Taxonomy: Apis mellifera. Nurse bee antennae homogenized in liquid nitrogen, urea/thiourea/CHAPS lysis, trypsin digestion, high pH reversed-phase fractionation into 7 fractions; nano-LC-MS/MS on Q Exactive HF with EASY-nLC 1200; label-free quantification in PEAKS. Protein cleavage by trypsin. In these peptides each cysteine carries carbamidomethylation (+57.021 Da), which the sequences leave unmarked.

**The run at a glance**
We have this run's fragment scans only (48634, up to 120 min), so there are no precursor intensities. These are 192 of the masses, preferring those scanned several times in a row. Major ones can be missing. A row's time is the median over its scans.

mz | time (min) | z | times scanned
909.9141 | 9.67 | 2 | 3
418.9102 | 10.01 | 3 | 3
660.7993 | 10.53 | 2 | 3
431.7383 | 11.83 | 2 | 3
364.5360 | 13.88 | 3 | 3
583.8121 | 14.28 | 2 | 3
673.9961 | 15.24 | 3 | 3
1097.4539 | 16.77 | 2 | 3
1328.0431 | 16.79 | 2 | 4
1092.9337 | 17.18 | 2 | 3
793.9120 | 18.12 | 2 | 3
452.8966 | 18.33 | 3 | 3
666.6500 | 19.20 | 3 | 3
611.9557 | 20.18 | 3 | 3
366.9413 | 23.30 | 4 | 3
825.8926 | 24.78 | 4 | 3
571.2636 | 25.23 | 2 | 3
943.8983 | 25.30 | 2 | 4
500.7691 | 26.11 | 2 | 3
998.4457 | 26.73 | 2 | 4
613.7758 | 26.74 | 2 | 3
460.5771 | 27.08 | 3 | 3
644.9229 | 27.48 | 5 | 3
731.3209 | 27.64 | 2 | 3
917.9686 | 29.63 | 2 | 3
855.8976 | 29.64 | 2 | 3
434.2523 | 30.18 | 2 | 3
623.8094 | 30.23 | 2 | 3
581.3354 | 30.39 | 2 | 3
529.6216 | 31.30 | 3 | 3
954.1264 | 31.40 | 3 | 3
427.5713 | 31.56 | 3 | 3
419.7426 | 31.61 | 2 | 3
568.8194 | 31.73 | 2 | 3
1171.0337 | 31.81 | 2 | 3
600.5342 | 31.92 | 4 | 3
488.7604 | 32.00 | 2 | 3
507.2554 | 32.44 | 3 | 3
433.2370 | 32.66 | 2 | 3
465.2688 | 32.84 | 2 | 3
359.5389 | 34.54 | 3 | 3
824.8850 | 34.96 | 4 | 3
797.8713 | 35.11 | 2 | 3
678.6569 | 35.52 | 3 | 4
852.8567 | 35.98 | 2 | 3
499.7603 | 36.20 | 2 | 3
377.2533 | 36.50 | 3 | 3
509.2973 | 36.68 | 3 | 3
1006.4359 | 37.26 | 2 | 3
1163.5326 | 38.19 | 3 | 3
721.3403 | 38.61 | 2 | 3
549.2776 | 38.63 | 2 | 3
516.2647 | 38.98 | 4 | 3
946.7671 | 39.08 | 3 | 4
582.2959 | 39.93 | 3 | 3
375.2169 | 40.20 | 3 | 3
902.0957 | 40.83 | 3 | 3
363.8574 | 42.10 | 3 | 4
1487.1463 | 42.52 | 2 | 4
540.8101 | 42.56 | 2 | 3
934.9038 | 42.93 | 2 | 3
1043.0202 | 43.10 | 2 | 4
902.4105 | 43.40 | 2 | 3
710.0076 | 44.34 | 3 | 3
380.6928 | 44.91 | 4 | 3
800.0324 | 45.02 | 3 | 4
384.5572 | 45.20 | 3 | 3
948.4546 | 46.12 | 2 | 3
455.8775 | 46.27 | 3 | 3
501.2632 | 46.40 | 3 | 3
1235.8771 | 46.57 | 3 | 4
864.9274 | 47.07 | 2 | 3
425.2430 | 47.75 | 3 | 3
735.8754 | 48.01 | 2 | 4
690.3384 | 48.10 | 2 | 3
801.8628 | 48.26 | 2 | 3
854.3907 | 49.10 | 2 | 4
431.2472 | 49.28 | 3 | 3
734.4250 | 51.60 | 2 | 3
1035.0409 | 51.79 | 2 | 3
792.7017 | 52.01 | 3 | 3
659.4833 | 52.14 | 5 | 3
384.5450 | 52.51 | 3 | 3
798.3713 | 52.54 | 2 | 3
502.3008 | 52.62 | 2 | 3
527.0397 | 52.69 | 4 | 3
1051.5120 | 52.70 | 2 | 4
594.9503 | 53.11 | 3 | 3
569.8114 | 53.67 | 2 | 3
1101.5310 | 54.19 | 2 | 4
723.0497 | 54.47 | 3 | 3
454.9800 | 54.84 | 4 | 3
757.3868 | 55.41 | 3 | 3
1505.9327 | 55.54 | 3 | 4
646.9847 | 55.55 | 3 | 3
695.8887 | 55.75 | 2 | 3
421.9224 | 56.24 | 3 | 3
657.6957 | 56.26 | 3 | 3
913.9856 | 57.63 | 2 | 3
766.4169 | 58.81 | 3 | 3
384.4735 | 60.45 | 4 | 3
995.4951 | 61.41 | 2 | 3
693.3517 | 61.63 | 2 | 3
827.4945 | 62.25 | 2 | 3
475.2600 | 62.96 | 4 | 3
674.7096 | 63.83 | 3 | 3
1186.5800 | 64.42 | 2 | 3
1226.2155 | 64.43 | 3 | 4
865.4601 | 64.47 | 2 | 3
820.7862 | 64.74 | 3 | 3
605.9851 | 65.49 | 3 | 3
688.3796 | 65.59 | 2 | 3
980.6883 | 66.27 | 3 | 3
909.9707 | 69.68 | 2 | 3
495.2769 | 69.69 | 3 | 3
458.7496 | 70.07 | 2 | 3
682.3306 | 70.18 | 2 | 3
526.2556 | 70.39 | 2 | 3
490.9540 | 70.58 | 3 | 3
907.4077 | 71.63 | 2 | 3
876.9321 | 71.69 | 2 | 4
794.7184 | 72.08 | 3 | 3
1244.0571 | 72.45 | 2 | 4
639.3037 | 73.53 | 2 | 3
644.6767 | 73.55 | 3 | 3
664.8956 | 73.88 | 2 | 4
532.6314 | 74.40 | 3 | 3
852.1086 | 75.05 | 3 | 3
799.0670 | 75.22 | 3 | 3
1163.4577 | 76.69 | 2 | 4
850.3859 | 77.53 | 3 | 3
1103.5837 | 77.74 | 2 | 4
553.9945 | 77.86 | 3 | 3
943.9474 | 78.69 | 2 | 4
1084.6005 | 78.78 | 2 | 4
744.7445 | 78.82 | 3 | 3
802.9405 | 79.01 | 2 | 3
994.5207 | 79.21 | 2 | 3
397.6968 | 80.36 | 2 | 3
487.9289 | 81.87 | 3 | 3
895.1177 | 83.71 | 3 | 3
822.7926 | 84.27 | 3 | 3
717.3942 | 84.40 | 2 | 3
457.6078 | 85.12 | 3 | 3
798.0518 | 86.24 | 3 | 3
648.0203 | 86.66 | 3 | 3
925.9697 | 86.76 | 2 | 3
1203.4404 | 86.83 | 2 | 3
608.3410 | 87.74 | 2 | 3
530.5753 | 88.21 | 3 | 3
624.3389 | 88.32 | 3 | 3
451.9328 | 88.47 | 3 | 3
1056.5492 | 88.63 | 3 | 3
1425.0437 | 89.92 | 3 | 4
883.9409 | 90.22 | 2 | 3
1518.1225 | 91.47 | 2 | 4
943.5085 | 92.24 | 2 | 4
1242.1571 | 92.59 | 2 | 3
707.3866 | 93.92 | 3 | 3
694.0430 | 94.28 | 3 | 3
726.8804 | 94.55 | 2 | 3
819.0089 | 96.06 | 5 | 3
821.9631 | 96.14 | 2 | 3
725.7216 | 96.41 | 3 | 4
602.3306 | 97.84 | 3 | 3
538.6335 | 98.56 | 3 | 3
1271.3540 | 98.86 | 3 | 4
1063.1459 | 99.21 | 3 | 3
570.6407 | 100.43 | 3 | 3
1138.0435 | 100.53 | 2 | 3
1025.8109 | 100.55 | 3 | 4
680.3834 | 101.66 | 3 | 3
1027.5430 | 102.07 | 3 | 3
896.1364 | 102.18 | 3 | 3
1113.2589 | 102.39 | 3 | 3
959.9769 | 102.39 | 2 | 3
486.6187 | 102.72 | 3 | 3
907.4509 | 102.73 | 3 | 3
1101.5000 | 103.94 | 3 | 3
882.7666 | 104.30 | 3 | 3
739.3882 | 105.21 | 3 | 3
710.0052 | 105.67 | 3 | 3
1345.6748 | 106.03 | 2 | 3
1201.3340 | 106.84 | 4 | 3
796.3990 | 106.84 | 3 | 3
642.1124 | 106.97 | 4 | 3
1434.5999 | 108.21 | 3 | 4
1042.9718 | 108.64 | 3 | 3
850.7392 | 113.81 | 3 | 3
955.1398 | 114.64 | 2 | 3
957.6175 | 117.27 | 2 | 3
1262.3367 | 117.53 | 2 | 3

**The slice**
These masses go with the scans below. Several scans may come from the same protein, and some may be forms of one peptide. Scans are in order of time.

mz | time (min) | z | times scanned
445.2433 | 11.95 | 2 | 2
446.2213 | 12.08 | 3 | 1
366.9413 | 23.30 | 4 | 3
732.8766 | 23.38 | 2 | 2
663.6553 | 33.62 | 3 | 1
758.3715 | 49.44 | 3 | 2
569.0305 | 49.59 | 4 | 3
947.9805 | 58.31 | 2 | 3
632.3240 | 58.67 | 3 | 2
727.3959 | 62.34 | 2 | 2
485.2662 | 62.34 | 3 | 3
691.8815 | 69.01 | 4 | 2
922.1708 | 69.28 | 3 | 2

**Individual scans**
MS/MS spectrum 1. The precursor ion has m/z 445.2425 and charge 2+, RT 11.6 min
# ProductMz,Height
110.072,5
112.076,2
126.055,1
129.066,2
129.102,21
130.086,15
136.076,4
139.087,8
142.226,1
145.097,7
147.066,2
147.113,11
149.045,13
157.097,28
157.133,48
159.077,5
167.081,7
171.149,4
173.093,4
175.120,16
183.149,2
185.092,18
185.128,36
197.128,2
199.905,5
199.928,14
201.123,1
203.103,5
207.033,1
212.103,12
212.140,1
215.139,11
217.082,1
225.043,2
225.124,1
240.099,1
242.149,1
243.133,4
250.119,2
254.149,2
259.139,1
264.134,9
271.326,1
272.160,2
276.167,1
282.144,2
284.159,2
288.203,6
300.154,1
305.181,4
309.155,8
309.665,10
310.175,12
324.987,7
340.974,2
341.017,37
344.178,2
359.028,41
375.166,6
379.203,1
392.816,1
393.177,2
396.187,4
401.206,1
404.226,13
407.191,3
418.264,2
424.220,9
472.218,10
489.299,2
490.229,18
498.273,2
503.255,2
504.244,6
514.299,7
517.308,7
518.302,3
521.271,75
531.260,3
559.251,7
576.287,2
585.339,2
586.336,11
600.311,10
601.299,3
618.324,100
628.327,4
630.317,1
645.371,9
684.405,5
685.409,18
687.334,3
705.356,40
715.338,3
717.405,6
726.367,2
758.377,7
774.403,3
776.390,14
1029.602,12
Annotated peaks:
* 147.113 = y1
* 310.175 = y2
* 424.220 = y3
* 521.271 = y4
* 618.324 = y5
* 309.665 = y5++
* 705.356 = y6
* 776.390 = y7
* 185.128 = b2
* 272.160 = b3
* 129.102 = y1-H2O
* 130.086 = y1-NH3
* 407.191 = y3-NH3
* 504.244 = y4-NH3
* 601.299 = y5-NH3
* 344.178 = y6-H2O++
* 758.377 = y7-H2O
* 254.149 = b3-H2O
* 157.133 = a2
* 157.097 = internal SP-CO
* 159.077 = internal AS
* 167.081 = internal SP-H2O
* 185.092 = internal SP
* 212.103 = internal PN
* 264.134 = internal SPP-H2O
* 282.144 = internal SPP
* 309.155 = internal PPN
* 375.166 = internal PNY
* 396.187 = internal SPPN
* 472.218 = internal PPNY
* 136.076 = imm(Y)
Candidate: LASPPNYK
Confidence: high
Not ruled out: n/a

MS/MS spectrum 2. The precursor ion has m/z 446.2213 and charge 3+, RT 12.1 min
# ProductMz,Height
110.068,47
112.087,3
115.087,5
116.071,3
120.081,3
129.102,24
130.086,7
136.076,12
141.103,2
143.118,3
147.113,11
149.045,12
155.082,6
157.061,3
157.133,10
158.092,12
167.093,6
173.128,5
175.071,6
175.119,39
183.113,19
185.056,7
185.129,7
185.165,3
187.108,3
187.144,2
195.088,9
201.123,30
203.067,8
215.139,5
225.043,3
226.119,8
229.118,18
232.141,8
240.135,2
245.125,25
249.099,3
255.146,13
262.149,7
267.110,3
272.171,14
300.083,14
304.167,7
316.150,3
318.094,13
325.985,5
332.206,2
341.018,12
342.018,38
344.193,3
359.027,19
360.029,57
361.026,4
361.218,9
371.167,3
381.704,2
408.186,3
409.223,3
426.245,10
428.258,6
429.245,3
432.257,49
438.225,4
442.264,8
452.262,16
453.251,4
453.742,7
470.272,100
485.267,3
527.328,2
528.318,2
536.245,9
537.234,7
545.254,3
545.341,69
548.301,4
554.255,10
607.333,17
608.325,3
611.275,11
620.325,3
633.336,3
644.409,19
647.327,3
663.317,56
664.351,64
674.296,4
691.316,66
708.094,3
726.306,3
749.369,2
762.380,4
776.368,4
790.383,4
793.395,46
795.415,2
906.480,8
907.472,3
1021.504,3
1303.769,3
Annotated peaks:
* 175.119 = y1
* 272.171 = y2
* 470.272 = y4
* 607.333 = y5
* 304.167 = y5++
* 664.351 = y6
* 793.395 = y7
* 906.480 = y8
* 453.742 = y8++
* 1021.504 = y9
* 229.118 = b2
* 316.150 = b3
* 158.092 = y1-NH3
* 255.146 = y2-NH3
* 452.262 = y4-H2O
* 647.327 = y6-NH3
* 776.368 = y7-NH3
* 201.123 = a2
* 300.083 = internal DSD-H2O
* 318.094 = internal DSD
* 112.087 = imm(R-NH3)
Candidate: LDSDLEGHPTPR
Confidence: high
Not ruled out: n/a

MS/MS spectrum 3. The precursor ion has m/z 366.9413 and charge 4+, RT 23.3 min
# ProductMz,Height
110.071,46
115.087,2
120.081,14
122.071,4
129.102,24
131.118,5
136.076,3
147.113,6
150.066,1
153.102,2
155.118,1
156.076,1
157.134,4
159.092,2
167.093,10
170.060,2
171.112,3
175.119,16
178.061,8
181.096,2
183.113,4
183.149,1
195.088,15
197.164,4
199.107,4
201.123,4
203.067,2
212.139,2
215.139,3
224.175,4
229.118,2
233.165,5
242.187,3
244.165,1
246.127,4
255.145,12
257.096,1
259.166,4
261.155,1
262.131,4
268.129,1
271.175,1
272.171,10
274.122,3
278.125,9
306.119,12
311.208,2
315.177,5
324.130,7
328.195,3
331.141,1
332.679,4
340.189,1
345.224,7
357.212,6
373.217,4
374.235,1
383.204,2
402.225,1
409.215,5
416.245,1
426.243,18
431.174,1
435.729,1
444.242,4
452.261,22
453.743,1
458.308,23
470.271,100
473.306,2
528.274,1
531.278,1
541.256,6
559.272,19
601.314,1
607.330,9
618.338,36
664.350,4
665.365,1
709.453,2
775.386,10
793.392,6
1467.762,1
Against scan 2, the neutral mass is about 128.09 Da heavier. The peaks in common include that scan's y1, y2, y4, y5, y6, y7 and y8++. Moved by the same mass: scan 2's b2 to 357.212 (b3 here), b3 to 444.242 (b4 here).
Annotated peaks:
* 175.119 = y1
* 272.171 = y2
* 373.217 = y3
* 470.271 = y4
* 607.330 = y5
* 664.350 = y6
* 332.679 = y6++
* 793.392 = y7
* 453.743 = y8++
* 242.187 = b2
* 357.212 = b3
* 444.242 = b4
* 559.272 = b5
* 255.145 = y2-NH3
* 452.261 = y4-H2O
* 775.386 = y7-H2O
* 224.175 = b2-H2O
* 340.189 = b3-NH3
* 541.256 = b5-H2O
* 531.278 = a5
* 167.093 = internal GH-CO
* 171.112 = internal PT-CO
* 181.096 = internal PT-H2O
* 195.088 = internal GH
* 199.107 = internal PT
* 201.123 = internal LD-CO
* 203.067 = internal DS
* 229.118 = internal LD
* 306.119 = internal EGH-H2O
* 324.130 = internal EGH
* 431.174 = internal LDSD
* 110.071 = imm(H)
Candidate: KLDSDLEGHPTPR
Confidence: high
Not ruled out: n/a

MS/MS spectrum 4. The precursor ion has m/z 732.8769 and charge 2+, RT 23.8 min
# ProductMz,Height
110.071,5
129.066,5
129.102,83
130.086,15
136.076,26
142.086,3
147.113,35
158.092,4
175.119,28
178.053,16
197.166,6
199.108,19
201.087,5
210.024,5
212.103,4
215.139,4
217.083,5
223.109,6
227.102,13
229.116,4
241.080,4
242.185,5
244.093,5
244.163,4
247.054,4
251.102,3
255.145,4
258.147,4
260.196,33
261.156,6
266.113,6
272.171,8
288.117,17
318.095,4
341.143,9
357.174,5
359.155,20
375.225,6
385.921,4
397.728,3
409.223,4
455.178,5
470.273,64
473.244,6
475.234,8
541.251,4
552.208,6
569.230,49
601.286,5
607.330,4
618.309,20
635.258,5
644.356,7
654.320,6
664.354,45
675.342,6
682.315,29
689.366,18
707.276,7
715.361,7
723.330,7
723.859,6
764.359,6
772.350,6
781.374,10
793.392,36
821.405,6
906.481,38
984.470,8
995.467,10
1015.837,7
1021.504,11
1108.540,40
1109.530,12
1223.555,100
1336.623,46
The same neutral mass as scan 3, at another charge. Shared peaks include that scan's b2, y1, y2, y4, y5, y6 and y7.
Annotated peaks:
* 175.119 = y1
* 272.171 = y2
* 470.273 = y4
* 607.330 = y5
* 664.354 = y6
* 793.392 = y7
* 906.481 = y8
* 1021.504 = y9
* 1108.540 = y10
* 1223.555 = y11
* 1336.623 = y12
* 242.185 = b2
* 995.467 = b9
* 158.092 = y1-NH3
* 255.145 = y2-NH3
* 541.251 = b5-H2O
* 723.859 = precursor-H2O++
* 199.108 = internal PT
* 229.116 = internal LD
* 318.095 = internal DSD
* 110.071 = imm(H)
Candidate: KLDSDLEGHPTPR
Confidence: high
Not ruled out: n/a

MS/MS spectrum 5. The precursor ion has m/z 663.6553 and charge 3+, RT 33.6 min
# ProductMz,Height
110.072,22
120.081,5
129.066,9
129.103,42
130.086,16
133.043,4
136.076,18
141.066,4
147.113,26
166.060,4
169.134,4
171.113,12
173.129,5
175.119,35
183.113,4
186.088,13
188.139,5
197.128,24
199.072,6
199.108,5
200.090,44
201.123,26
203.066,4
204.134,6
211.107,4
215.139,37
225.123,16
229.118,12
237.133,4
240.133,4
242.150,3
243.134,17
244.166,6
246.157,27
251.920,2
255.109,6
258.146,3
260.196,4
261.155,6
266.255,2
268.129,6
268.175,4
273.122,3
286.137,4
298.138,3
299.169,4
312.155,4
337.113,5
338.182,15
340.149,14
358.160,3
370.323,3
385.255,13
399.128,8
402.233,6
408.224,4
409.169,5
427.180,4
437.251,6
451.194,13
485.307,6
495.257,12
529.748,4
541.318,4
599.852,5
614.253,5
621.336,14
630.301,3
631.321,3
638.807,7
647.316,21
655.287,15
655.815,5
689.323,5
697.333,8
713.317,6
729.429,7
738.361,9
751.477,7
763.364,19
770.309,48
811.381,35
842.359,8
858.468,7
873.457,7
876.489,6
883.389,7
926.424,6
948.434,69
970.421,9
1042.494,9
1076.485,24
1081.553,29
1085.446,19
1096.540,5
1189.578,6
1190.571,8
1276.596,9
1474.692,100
Annotated peaks:
* 175.119 = y1
* 338.182 = y2
* 437.251 = y3
* 697.333 = y5
* 811.381 = y6
* 948.434 = y7
* 1076.485 = y8
* 1189.578 = y9
* 1276.596 = y10
* 638.807 = y10++
* 689.323 = y11++
* 1474.692 = y12
* 171.113 = b2
* 299.169 = b3
* 529.748 = y8-H2O++
* 630.301 = y10-NH3++
* 268.129 = internal PTS-H2O
* 286.137 = internal PTS
* 110.072 = imm(H)
* 136.076 = imm(Y)
Candidate: LGQSEPTSLQHNMEVYR
Confidence: high
Not ruled out: n/a
Likely co-fragmented peptide: ELDSLDCSGFGK (2+), giving y1 147.113, y2 204.134, b2 243.134, b3 358.160, y4 408.224, y5 495.257, y6 655.287, y7 770.309

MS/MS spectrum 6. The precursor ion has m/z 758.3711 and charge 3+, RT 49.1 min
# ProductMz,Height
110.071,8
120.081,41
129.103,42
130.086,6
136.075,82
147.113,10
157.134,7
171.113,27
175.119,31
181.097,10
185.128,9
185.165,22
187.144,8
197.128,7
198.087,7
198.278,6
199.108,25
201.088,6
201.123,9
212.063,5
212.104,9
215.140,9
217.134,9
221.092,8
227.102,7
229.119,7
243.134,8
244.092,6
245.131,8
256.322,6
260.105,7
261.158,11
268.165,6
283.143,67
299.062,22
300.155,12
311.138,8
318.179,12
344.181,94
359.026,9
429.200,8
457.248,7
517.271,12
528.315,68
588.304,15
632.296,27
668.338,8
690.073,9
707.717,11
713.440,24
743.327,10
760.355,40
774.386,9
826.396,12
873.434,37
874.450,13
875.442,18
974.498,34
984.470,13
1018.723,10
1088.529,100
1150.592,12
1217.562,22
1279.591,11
Annotated peaks:
* 147.113 = y1
* 261.158 = y2
* 318.179 = y3
* 528.315 = y5
* 713.440 = y7
* 1150.592 = y10
* 826.396 = y14++
* 311.138 = b2
* 129.103 = y1-H2O
* 130.086 = y1-NH3
* 283.143 = a2
* 268.165 = internal PLG
* 344.181 = internal TIE
* 110.071 = imm(H)
* 120.081 = imm(F)
* 136.075 = imm(Y)
Candidate: YFPTIEDQENWHGKPLGNK
Confidence: fairly high
Not ruled out: n/a
Likely co-fragmented peptide: ADLESQLQDLNDR (2+), giving y1 175.119, b3 300.155, b4 429.200, y4 517.271, y6 760.355, y9 1088.529

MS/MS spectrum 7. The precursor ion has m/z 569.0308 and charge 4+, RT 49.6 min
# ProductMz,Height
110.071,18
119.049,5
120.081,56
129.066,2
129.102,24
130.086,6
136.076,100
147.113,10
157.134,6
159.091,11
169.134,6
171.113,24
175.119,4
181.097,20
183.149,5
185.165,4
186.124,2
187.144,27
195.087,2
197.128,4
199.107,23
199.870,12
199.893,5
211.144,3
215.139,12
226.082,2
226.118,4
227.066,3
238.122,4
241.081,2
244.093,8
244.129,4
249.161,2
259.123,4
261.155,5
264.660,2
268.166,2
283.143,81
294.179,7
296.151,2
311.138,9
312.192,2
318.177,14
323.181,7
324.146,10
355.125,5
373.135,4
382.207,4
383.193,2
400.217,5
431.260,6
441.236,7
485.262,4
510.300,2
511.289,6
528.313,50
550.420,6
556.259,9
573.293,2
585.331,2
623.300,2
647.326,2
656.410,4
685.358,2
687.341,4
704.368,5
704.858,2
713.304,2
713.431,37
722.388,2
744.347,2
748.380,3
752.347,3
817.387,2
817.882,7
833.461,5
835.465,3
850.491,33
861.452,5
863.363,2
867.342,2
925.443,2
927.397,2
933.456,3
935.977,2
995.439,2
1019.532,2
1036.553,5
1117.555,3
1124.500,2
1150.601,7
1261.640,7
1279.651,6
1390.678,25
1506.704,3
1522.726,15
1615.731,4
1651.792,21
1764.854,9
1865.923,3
The same neutral mass as scan 6, at another charge and at about the same time. Shared peaks include that scan's b2, y1, y2, y3, y5, y7 and y10.
Annotated peaks:
* 147.113 = y1
* 261.155 = y2
* 318.177 = y3
* 431.260 = y4
* 528.313 = y5
* 264.660 = y5++
* 656.410 = y6
* 713.431 = y7
* 850.491 = y8
* 1036.553 = y9
* 1150.601 = y10
* 1279.651 = y11
* 704.368 = y12++
* 1522.726 = y13
* 1651.792 = y14
* 1764.854 = y15
* 1865.923 = y16
* 933.456 = y16++
* 311.138 = b2
* 129.102 = y1-H2O
* 130.086 = y1-NH3
* 244.129 = y2-NH3
* 511.289 = y5-NH3
* 833.461 = y8-NH3
* 1019.532 = y9-NH3
* 1261.640 = y11-H2O
* 1390.678 = y12-NH3
* 817.387 = y14-H2O++
* 817.882 = y14-NH3++
* 283.143 = a2
* 171.113 = internal LG
* 181.097 = internal PT-H2O
* 183.149 = internal PL-CO
* 186.124 = internal GK
* 187.144 = internal TI-CO
* 195.087 = internal HG
* 197.128 = internal TI-H2O
* 199.107 = internal PT
* 211.144 = internal PL
* 215.139 = internal TI
* 244.093 = internal DQ
* 268.166 = internal PLG
* 294.179 = internal PTI-H2O
* 296.151 = internal WH-CO
* 312.192 = internal PTI
* 323.181 = internal HGK
* 324.146 = internal WH
* 355.125 = internal EDQ-H2O
* 373.135 = internal EDQ
* 382.207 = internal PLGN
* 441.236 = internal PTIE
* 556.259 = internal PTIED
* 110.071 = imm(H)
* 120.081 = imm(F)
* 136.076 = imm(Y)
* 159.091 = imm(W)
Candidate: YFPTIEDQENWHGKPLGNK
Confidence: high
Not ruled out: n/a

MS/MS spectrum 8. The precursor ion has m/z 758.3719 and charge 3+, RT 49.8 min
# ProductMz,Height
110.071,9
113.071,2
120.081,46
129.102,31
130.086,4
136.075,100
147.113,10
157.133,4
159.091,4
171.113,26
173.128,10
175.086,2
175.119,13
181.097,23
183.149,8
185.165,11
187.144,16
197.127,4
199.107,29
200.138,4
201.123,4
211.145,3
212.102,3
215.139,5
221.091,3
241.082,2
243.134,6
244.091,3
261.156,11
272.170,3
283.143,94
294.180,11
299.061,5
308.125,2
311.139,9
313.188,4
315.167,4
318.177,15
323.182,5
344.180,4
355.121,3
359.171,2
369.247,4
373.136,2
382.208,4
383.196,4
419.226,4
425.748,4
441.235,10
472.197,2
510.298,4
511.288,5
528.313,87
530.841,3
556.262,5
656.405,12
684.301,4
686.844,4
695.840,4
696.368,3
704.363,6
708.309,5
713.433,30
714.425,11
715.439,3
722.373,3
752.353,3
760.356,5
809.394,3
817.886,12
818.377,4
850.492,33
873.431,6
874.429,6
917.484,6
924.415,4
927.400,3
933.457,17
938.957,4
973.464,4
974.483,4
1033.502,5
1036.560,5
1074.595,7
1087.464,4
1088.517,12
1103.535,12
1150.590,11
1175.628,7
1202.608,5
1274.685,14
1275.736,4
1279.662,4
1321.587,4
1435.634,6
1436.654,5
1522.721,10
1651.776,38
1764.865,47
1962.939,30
Same neutral mass as scan 7, in a different charge state and at about the same time. Shared peaks include scan 7's y9, y10, y11, y12++, y13, y14, y15 and y16++.
Annotated peaks:
* 147.113 = y1
* 261.156 = y2
* 318.177 = y3
* 528.313 = y5
* 656.405 = y6
* 713.433 = y7
* 850.492 = y8
* 425.748 = y8++
* 1036.560 = y9
* 1150.590 = y10
* 1279.662 = y11
* 704.363 = y12++
* 1522.721 = y13
* 1651.776 = y14
* 1764.865 = y15
* 933.457 = y16++
* 1962.939 = y17
* 311.139 = b2
* 129.102 = y1-H2O
* 130.086 = y1-NH3
* 511.288 = y5-NH3
* 695.840 = y12-NH3++
* 817.886 = y14-NH3++
* 874.429 = y15-NH3++
* 973.464 = y17-NH3++
* 283.143 = a2
* 752.353 = precursor-H2O+++
* 171.113 = internal LG
* 181.097 = internal PT-H2O
* 183.149 = internal PL-CO
* 187.144 = internal TI-CO
* 197.127 = internal TI-H2O
* 199.107 = internal PT
* 211.145 = internal PL
* 215.139 = internal TI
* 243.134 = internal IE
* 244.091 = internal DQ
* 323.182 = internal HGK
* 344.180 = internal TIE
* 373.136 = internal EDQ
* 382.208 = internal PLGN
* 441.235 = internal PTIE
* 556.262 = internal PTIED
* 110.071 = imm(H)
* 120.081 = imm(F)
* 136.075 = imm(Y)
* 159.091 = imm(W)
Candidate: YFPTIEDQENWHGKPLGNK
Confidence: high
Not ruled out: n/a

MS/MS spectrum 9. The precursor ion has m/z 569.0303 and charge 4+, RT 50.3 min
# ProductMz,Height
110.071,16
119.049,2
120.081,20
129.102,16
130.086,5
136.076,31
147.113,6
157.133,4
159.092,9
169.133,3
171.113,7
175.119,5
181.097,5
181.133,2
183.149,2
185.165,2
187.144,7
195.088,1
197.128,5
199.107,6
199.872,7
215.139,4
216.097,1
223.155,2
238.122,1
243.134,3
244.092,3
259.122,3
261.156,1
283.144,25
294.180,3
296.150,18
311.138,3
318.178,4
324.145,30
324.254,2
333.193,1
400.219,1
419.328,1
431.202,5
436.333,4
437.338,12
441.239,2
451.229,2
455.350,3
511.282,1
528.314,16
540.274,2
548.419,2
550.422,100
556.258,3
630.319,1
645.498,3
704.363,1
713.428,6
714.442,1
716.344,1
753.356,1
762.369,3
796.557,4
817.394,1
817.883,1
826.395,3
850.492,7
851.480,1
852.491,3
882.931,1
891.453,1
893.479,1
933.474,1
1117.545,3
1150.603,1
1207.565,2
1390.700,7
Same neutral mass as scan 6, in a different charge state. Recurring here: that scan's b2, y1, y2, y3, y5, y7, y10 and y14++.
Annotated peaks:
* 147.113 = y1
* 261.156 = y2
* 318.178 = y3
* 528.314 = y5
* 713.428 = y7
* 850.492 = y8
* 1150.603 = y10
* 704.363 = y12++
* 826.395 = y14++
* 882.931 = y15++
* 933.474 = y16++
* 311.138 = b2
* 129.102 = y1-H2O
* 130.086 = y1-NH3
* 511.282 = y5-NH3
* 1390.700 = y12-NH3
* 753.356 = y13-NH3++
* 817.394 = y14-H2O++
* 817.883 = y14-NH3++
* 283.144 = a2
* 556.258 = internal PTIED
* 110.071 = imm(H)
* 120.081 = imm(F)
* 136.076 = imm(Y)
* 159.092 = imm(W)
Candidate: YFPTIEDQENWHGKPLGNK
Confidence: high
Not ruled out: n/a

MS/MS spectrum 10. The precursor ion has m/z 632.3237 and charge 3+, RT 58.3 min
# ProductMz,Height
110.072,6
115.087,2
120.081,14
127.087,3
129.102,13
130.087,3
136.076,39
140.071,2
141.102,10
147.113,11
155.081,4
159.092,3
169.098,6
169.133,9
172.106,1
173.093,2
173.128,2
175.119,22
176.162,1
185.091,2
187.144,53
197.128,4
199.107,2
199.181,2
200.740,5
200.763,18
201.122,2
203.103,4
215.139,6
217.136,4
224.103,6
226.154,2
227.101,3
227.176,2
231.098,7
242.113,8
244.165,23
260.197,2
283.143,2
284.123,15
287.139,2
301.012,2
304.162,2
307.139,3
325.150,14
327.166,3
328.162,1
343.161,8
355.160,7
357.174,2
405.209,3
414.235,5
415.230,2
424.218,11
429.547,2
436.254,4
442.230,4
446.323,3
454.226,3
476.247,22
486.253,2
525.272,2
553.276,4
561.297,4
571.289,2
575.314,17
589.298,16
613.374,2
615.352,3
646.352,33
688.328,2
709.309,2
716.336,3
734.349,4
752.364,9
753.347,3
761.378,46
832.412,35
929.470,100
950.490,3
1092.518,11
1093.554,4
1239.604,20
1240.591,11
Annotated peaks:
* 175.119 = y1
* 304.162 = y2
* 405.209 = y3
* 476.247 = y4
* 575.314 = y5
* 646.352 = y6
* 761.378 = y7
* 832.412 = y8
* 929.470 = y9
* 1239.604 = y11
* 215.139 = b2
* 287.139 = y2-NH3
* 197.128 = b2-H2O
* 187.144 = a2
* 127.087 = internal PG-CO
* 141.102 = internal PA-CO
* 155.081 = internal PG
* 169.098 = internal PA
* 173.093 = internal AT
* 173.128 = internal TV-CO
* 201.122 = internal TV
* 203.103 = internal TE-CO
* 224.103 = internal PGS-H2O
* 231.098 = internal TE
* 242.113 = internal PGS
* 284.123 = internal PAD
* 343.161 = internal PGST
* 355.160 = internal PADA
* 357.174 = internal ADAV
* 442.230 = internal PGSTV
* 454.226 = internal PADAV
* 589.298 = internal PGSTVF
* 120.081 = imm(F)
* 136.076 = imm(Y)
Candidate: TIPGSTVFYPADAVATER
Confidence: high
Not ruled out: n/a

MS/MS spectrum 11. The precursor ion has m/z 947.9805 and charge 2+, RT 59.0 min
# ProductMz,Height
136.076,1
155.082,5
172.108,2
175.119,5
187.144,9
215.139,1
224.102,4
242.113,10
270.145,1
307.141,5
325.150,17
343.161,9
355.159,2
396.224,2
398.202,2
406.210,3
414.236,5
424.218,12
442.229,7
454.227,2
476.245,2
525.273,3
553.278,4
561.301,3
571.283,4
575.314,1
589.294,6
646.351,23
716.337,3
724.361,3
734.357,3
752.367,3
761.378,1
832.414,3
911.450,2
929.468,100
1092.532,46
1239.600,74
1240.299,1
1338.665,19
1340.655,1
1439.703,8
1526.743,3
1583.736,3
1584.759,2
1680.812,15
Same neutral mass as scan 10, at another charge. The peaks in common include scan 10's y1, y4, y5, y6, y7, y8, y9 and y11.
Annotated peaks:
* 175.119 = y1
* 476.245 = y4
* 575.314 = y5
* 646.351 = y6
* 761.378 = y7
* 832.414 = y8
* 929.468 = y9
* 1092.532 = y10
* 1239.600 = y11
* 1338.665 = y12
* 1439.703 = y13
* 1526.743 = y14
* 1680.812 = y16
* 215.139 = b2
* 911.450 = y9-H2O
* 187.144 = a2
* 155.082 = internal PG
* 224.102 = internal PGS-H2O
* 242.113 = internal PGS
* 343.161 = internal PGST
* 355.159 = internal PADA
* 442.229 = internal PGSTV
* 454.227 = internal PADAV
* 589.294 = internal PGSTVF
* 136.076 = imm(Y)
Candidate: TIPGSTVFYPADAVATER
Confidence: high
Not ruled out: n/a

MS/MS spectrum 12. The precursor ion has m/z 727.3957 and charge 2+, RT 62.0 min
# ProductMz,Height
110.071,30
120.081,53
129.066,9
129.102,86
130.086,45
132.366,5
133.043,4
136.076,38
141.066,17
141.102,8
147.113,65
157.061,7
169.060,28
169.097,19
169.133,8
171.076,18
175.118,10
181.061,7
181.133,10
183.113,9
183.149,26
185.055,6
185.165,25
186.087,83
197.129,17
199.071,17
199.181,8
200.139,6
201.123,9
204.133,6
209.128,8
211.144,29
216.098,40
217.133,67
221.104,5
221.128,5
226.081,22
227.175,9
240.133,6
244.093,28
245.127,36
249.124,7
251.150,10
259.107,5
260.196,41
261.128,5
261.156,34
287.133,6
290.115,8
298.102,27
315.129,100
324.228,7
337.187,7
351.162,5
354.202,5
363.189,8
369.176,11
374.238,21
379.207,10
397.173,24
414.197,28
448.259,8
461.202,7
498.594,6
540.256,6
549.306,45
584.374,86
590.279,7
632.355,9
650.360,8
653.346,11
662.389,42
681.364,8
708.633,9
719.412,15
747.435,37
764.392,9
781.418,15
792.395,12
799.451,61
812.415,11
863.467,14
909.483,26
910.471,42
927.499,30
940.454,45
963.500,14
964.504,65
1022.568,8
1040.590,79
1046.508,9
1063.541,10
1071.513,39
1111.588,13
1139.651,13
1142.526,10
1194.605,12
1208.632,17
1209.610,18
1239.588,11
Annotated peaks:
* 147.113 = y1
* 260.196 = y2
* 448.259 = y4
* 549.306 = y5
* 662.389 = y6
* 799.451 = y7
* 927.499 = y8
* 1040.590 = y9
* 1139.651 = y10
* 186.087 = b2
* 315.129 = b3
* 414.197 = b4
* 792.395 = b7
* 1063.541 = b10
* 1194.605 = b11
* 129.102 = y1-H2O
* 130.086 = y1-NH3
* 909.483 = y8-H2O
* 910.471 = y8-NH3
* 1022.568 = y9-H2O
* 169.060 = b2-NH3
* 298.102 = b3-NH3
* 397.173 = b4-NH3
* 287.133 = a3
* 290.115 = internal TGM
* 379.207 = internal IQH
* 110.071 = imm(H)
Candidate: ANEVIQHLTGMLK
Confidence: high
Not ruled out: n/a
Likely co-fragmented peptide: NEPFTDYPLLGGK (2+), giving y2 204.133, b2 244.093, y3 261.156, y4 374.238, y6 584.374, y7 747.435

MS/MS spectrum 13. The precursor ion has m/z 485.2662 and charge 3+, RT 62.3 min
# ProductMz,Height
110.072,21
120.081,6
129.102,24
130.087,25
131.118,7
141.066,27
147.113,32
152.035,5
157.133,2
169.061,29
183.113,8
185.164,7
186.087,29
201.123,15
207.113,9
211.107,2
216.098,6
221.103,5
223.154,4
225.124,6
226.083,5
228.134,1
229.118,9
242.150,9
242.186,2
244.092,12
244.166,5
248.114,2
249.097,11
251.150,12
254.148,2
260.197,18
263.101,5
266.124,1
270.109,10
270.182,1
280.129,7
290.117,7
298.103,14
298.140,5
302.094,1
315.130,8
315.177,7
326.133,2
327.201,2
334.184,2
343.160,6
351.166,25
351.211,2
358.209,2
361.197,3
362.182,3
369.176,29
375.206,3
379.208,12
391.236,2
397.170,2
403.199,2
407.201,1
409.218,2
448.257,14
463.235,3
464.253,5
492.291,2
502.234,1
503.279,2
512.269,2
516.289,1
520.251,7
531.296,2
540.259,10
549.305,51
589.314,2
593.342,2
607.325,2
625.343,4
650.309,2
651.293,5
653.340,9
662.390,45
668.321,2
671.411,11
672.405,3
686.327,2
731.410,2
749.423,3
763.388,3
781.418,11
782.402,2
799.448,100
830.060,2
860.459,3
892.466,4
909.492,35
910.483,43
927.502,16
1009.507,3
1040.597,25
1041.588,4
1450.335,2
Same neutral mass as scan 12, at another charge and at about the same time. The peaks in common include that scan's y1, y2, y4, y5, y6, y7, y8 and y9.
Annotated peaks:
* 147.113 = y1
* 260.197 = y2
* 391.236 = y3
* 448.257 = y4
* 549.305 = y5
* 662.390 = y6
* 799.448 = y7
* 927.502 = y8
* 464.253 = y8++
* 1040.597 = y9
* 186.087 = b2
* 315.130 = b3
* 129.102 = y1-H2O
* 130.087 = y1-NH3
* 242.186 = y2-H2O
* 531.296 = y5-H2O
* 909.492 = y8-H2O
* 910.483 = y8-NH3
* 169.061 = b2-NH3
* 298.103 = b3-NH3
* 397.170 = b4-NH3
* 201.123 = internal EV-CO
* 211.107 = internal EV-H2O
* 216.098 = internal NE-CO
* 223.154 = internal HL-CO
* 226.083 = internal NE-H2O
* 229.118 = internal EV
* 242.150 = internal IQ
* 244.092 = internal NE
* 251.150 = internal HL
* 266.124 = internal QH
* 290.117 = internal TGM
* 343.160 = internal NEV
* 379.208 = internal IQH
* 403.199 = internal LTGM
* 409.218 = internal HLTG
* 492.291 = internal IQHL
* 110.072 = imm(H)
Candidate: ANEVIQHLTGMLK
Confidence: high
Not ruled out: n/a

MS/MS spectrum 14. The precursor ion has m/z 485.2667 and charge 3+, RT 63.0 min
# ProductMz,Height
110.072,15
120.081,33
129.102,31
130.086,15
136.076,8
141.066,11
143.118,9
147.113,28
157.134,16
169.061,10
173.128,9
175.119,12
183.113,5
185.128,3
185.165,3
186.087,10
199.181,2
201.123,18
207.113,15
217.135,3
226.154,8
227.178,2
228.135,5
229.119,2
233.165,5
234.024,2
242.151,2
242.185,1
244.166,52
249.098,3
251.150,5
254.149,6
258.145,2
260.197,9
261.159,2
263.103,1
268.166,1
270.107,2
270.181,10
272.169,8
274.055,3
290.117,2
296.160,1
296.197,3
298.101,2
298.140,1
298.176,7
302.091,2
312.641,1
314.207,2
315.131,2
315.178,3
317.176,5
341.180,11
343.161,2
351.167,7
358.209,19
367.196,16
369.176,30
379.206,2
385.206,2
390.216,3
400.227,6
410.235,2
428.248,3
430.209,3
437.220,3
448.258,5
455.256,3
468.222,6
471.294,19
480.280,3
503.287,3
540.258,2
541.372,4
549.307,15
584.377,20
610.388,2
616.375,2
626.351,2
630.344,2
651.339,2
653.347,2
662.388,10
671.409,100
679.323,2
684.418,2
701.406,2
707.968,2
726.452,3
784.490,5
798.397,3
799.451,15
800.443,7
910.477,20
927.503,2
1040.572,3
Same neutral mass as scan 12, in a different charge state. The peaks in common include scan 12's b3, y1, y2, y4, y5, y6, y7 and y8.
Annotated peaks:
* 147.113 = y1
* 260.197 = y2
* 448.258 = y4
* 549.307 = y5
* 662.388 = y6
* 799.451 = y7
* 400.227 = y7++
* 927.503 = y8
* 186.087 = b2
* 315.131 = b3
* 129.102 = y1-H2O
* 130.086 = y1-NH3
* 242.185 = y2-H2O
* 910.477 = y8-NH3
* 455.256 = y8-H2O++
* 626.351 = y11-NH3++
* 169.061 = b2-NH3
* 298.101 = b3-NH3
* 290.117 = internal TGM
* 343.161 = internal NEV
* 379.206 = internal IQH
* 110.072 = imm(H)
Candidate: ANEVIQHLTGMLK
Confidence: high
Not ruled out: n/a

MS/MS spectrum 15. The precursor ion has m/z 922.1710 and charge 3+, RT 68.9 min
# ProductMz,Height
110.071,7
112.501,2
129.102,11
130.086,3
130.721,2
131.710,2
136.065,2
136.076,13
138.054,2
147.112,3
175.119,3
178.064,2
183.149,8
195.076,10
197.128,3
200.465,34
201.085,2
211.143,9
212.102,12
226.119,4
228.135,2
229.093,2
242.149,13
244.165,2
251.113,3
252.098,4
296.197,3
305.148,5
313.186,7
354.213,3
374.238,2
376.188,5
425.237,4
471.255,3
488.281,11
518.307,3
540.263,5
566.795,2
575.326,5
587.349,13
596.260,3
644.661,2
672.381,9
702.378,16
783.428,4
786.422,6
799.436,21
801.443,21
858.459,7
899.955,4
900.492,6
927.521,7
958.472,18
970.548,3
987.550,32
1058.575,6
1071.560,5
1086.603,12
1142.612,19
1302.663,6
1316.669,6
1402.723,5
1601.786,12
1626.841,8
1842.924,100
Annotated peaks:
* 147.112 = y1
* 374.238 = y3
* 488.281 = y4
* 587.349 = y5
* 702.378 = y6
* 801.443 = y7
* 987.550 = y9
* 1086.603 = y10
* 1316.669 = y12
* 1058.575 = y19++
* 212.102 = b2
* 786.422 = b8
* 129.102 = y1-H2O
* 130.086 = y1-NH3
* 471.255 = y4-NH3
* 783.428 = y7-H2O
* 195.076 = b2-NH3
* 251.113 = b3-H2O
* 252.098 = b3-NH3
* 354.213 = internal PQK
* 425.237 = internal PLVD
* 518.307 = internal PLGLH
* 540.263 = internal PLVDD
* 110.071 = imm(H)
Candidate: NPGPLGLHPQKPLVDDVSVVDVNNIK
Confidence: fairly high
Not ruled out: n/a

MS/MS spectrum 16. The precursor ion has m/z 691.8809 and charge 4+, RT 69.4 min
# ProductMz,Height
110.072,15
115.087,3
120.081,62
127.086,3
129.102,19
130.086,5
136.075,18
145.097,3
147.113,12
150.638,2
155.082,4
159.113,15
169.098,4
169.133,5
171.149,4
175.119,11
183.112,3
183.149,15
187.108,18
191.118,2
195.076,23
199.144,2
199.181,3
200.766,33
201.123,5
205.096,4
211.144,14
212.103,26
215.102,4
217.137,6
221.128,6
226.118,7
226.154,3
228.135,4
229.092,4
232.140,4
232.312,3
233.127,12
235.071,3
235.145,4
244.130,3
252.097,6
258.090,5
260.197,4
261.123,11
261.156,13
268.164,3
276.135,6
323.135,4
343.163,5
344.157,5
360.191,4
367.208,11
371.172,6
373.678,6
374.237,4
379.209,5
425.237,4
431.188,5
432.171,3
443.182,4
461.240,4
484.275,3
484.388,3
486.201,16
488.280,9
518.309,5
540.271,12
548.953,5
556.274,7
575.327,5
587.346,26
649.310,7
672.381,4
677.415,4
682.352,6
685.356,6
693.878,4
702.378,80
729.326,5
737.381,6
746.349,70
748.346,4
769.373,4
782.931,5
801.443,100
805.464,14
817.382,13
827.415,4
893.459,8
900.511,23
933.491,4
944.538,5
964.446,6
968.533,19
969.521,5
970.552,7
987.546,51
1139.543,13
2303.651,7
The same neutral mass as scan 15, in a different charge state and at about the same time. Recurring here: that scan's b2, y1, y3, y4, y5, y6, y7 and y9.
Annotated peaks:
* 147.113 = y1
* 260.197 = y2
* 374.237 = y3
* 488.280 = y4
* 587.346 = y5
* 702.378 = y6
* 801.443 = y7
* 900.511 = y8
* 987.546 = y9
* 212.103 = b2
* 129.102 = y1-H2O
* 130.086 = y1-NH3
* 685.356 = y6-NH3
* 969.521 = y9-H2O
* 195.076 = b2-NH3
* 252.097 = b3-NH3
* 268.164 = internal GPL
* 425.237 = internal PLVD
* 518.309 = internal PLGLH
* 110.072 = imm(H)
Candidate: NPGPLGLHPQKPLVDDVSVVDVNNIK
Confidence: fairly high
Not ruled out: n/a

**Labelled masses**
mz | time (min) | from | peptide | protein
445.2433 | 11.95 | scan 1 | LASPPNYK | transketolase (A0A7M7R943)
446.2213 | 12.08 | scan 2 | LDSDLEGHPTPR | transketolase (A0A7M7R943)
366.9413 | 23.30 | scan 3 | KLDSDLEGHPTPR | transketolase (A0A7M7R943)
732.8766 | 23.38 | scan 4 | KLDSDLEGHPTPR | transketolase (A0A7M7R943)
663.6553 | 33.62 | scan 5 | LGQSEPTSLQHNMEVYR | transketolase (A0A7M7R943)
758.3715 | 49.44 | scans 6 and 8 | YFPTIEDQENWHGKPLGNK | transketolase (A0A7M7R943)
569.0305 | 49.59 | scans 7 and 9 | YFPTIEDQENWHGKPLGNK | transketolase (A0A7M7R943)
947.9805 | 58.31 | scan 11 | TIPGSTVFYPADAVATER | transketolase (A0A7M7R943)
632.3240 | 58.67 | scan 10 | TIPGSTVFYPADAVATER | transketolase (A0A7M7R943)
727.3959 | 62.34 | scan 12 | ANEVIQHLTGMLK | transketolase (A0A7M7R943)
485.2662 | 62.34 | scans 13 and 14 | ANEVIQHLTGMLK | transketolase (A0A7M7R943)
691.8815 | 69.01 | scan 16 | NPGPLGLHPQKPLVDDVSVVDVNNIK | transketolase (A0A7M7R943)
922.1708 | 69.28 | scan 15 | NPGPLGLHPQKPLVDDVSVVDVNNIK | transketolase (A0A7M7R943)

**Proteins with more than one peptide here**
- Scans 1, 2, 3, 4, 5, 6, 7, 8, 9, 10, 11, 12, 13, 14, 15 and 16: 8 peptides of transketolase (550804, A0A7M7R943). These scans cover residues 102-114, 187-203, 250-315 and 444-461 of its 627 residues.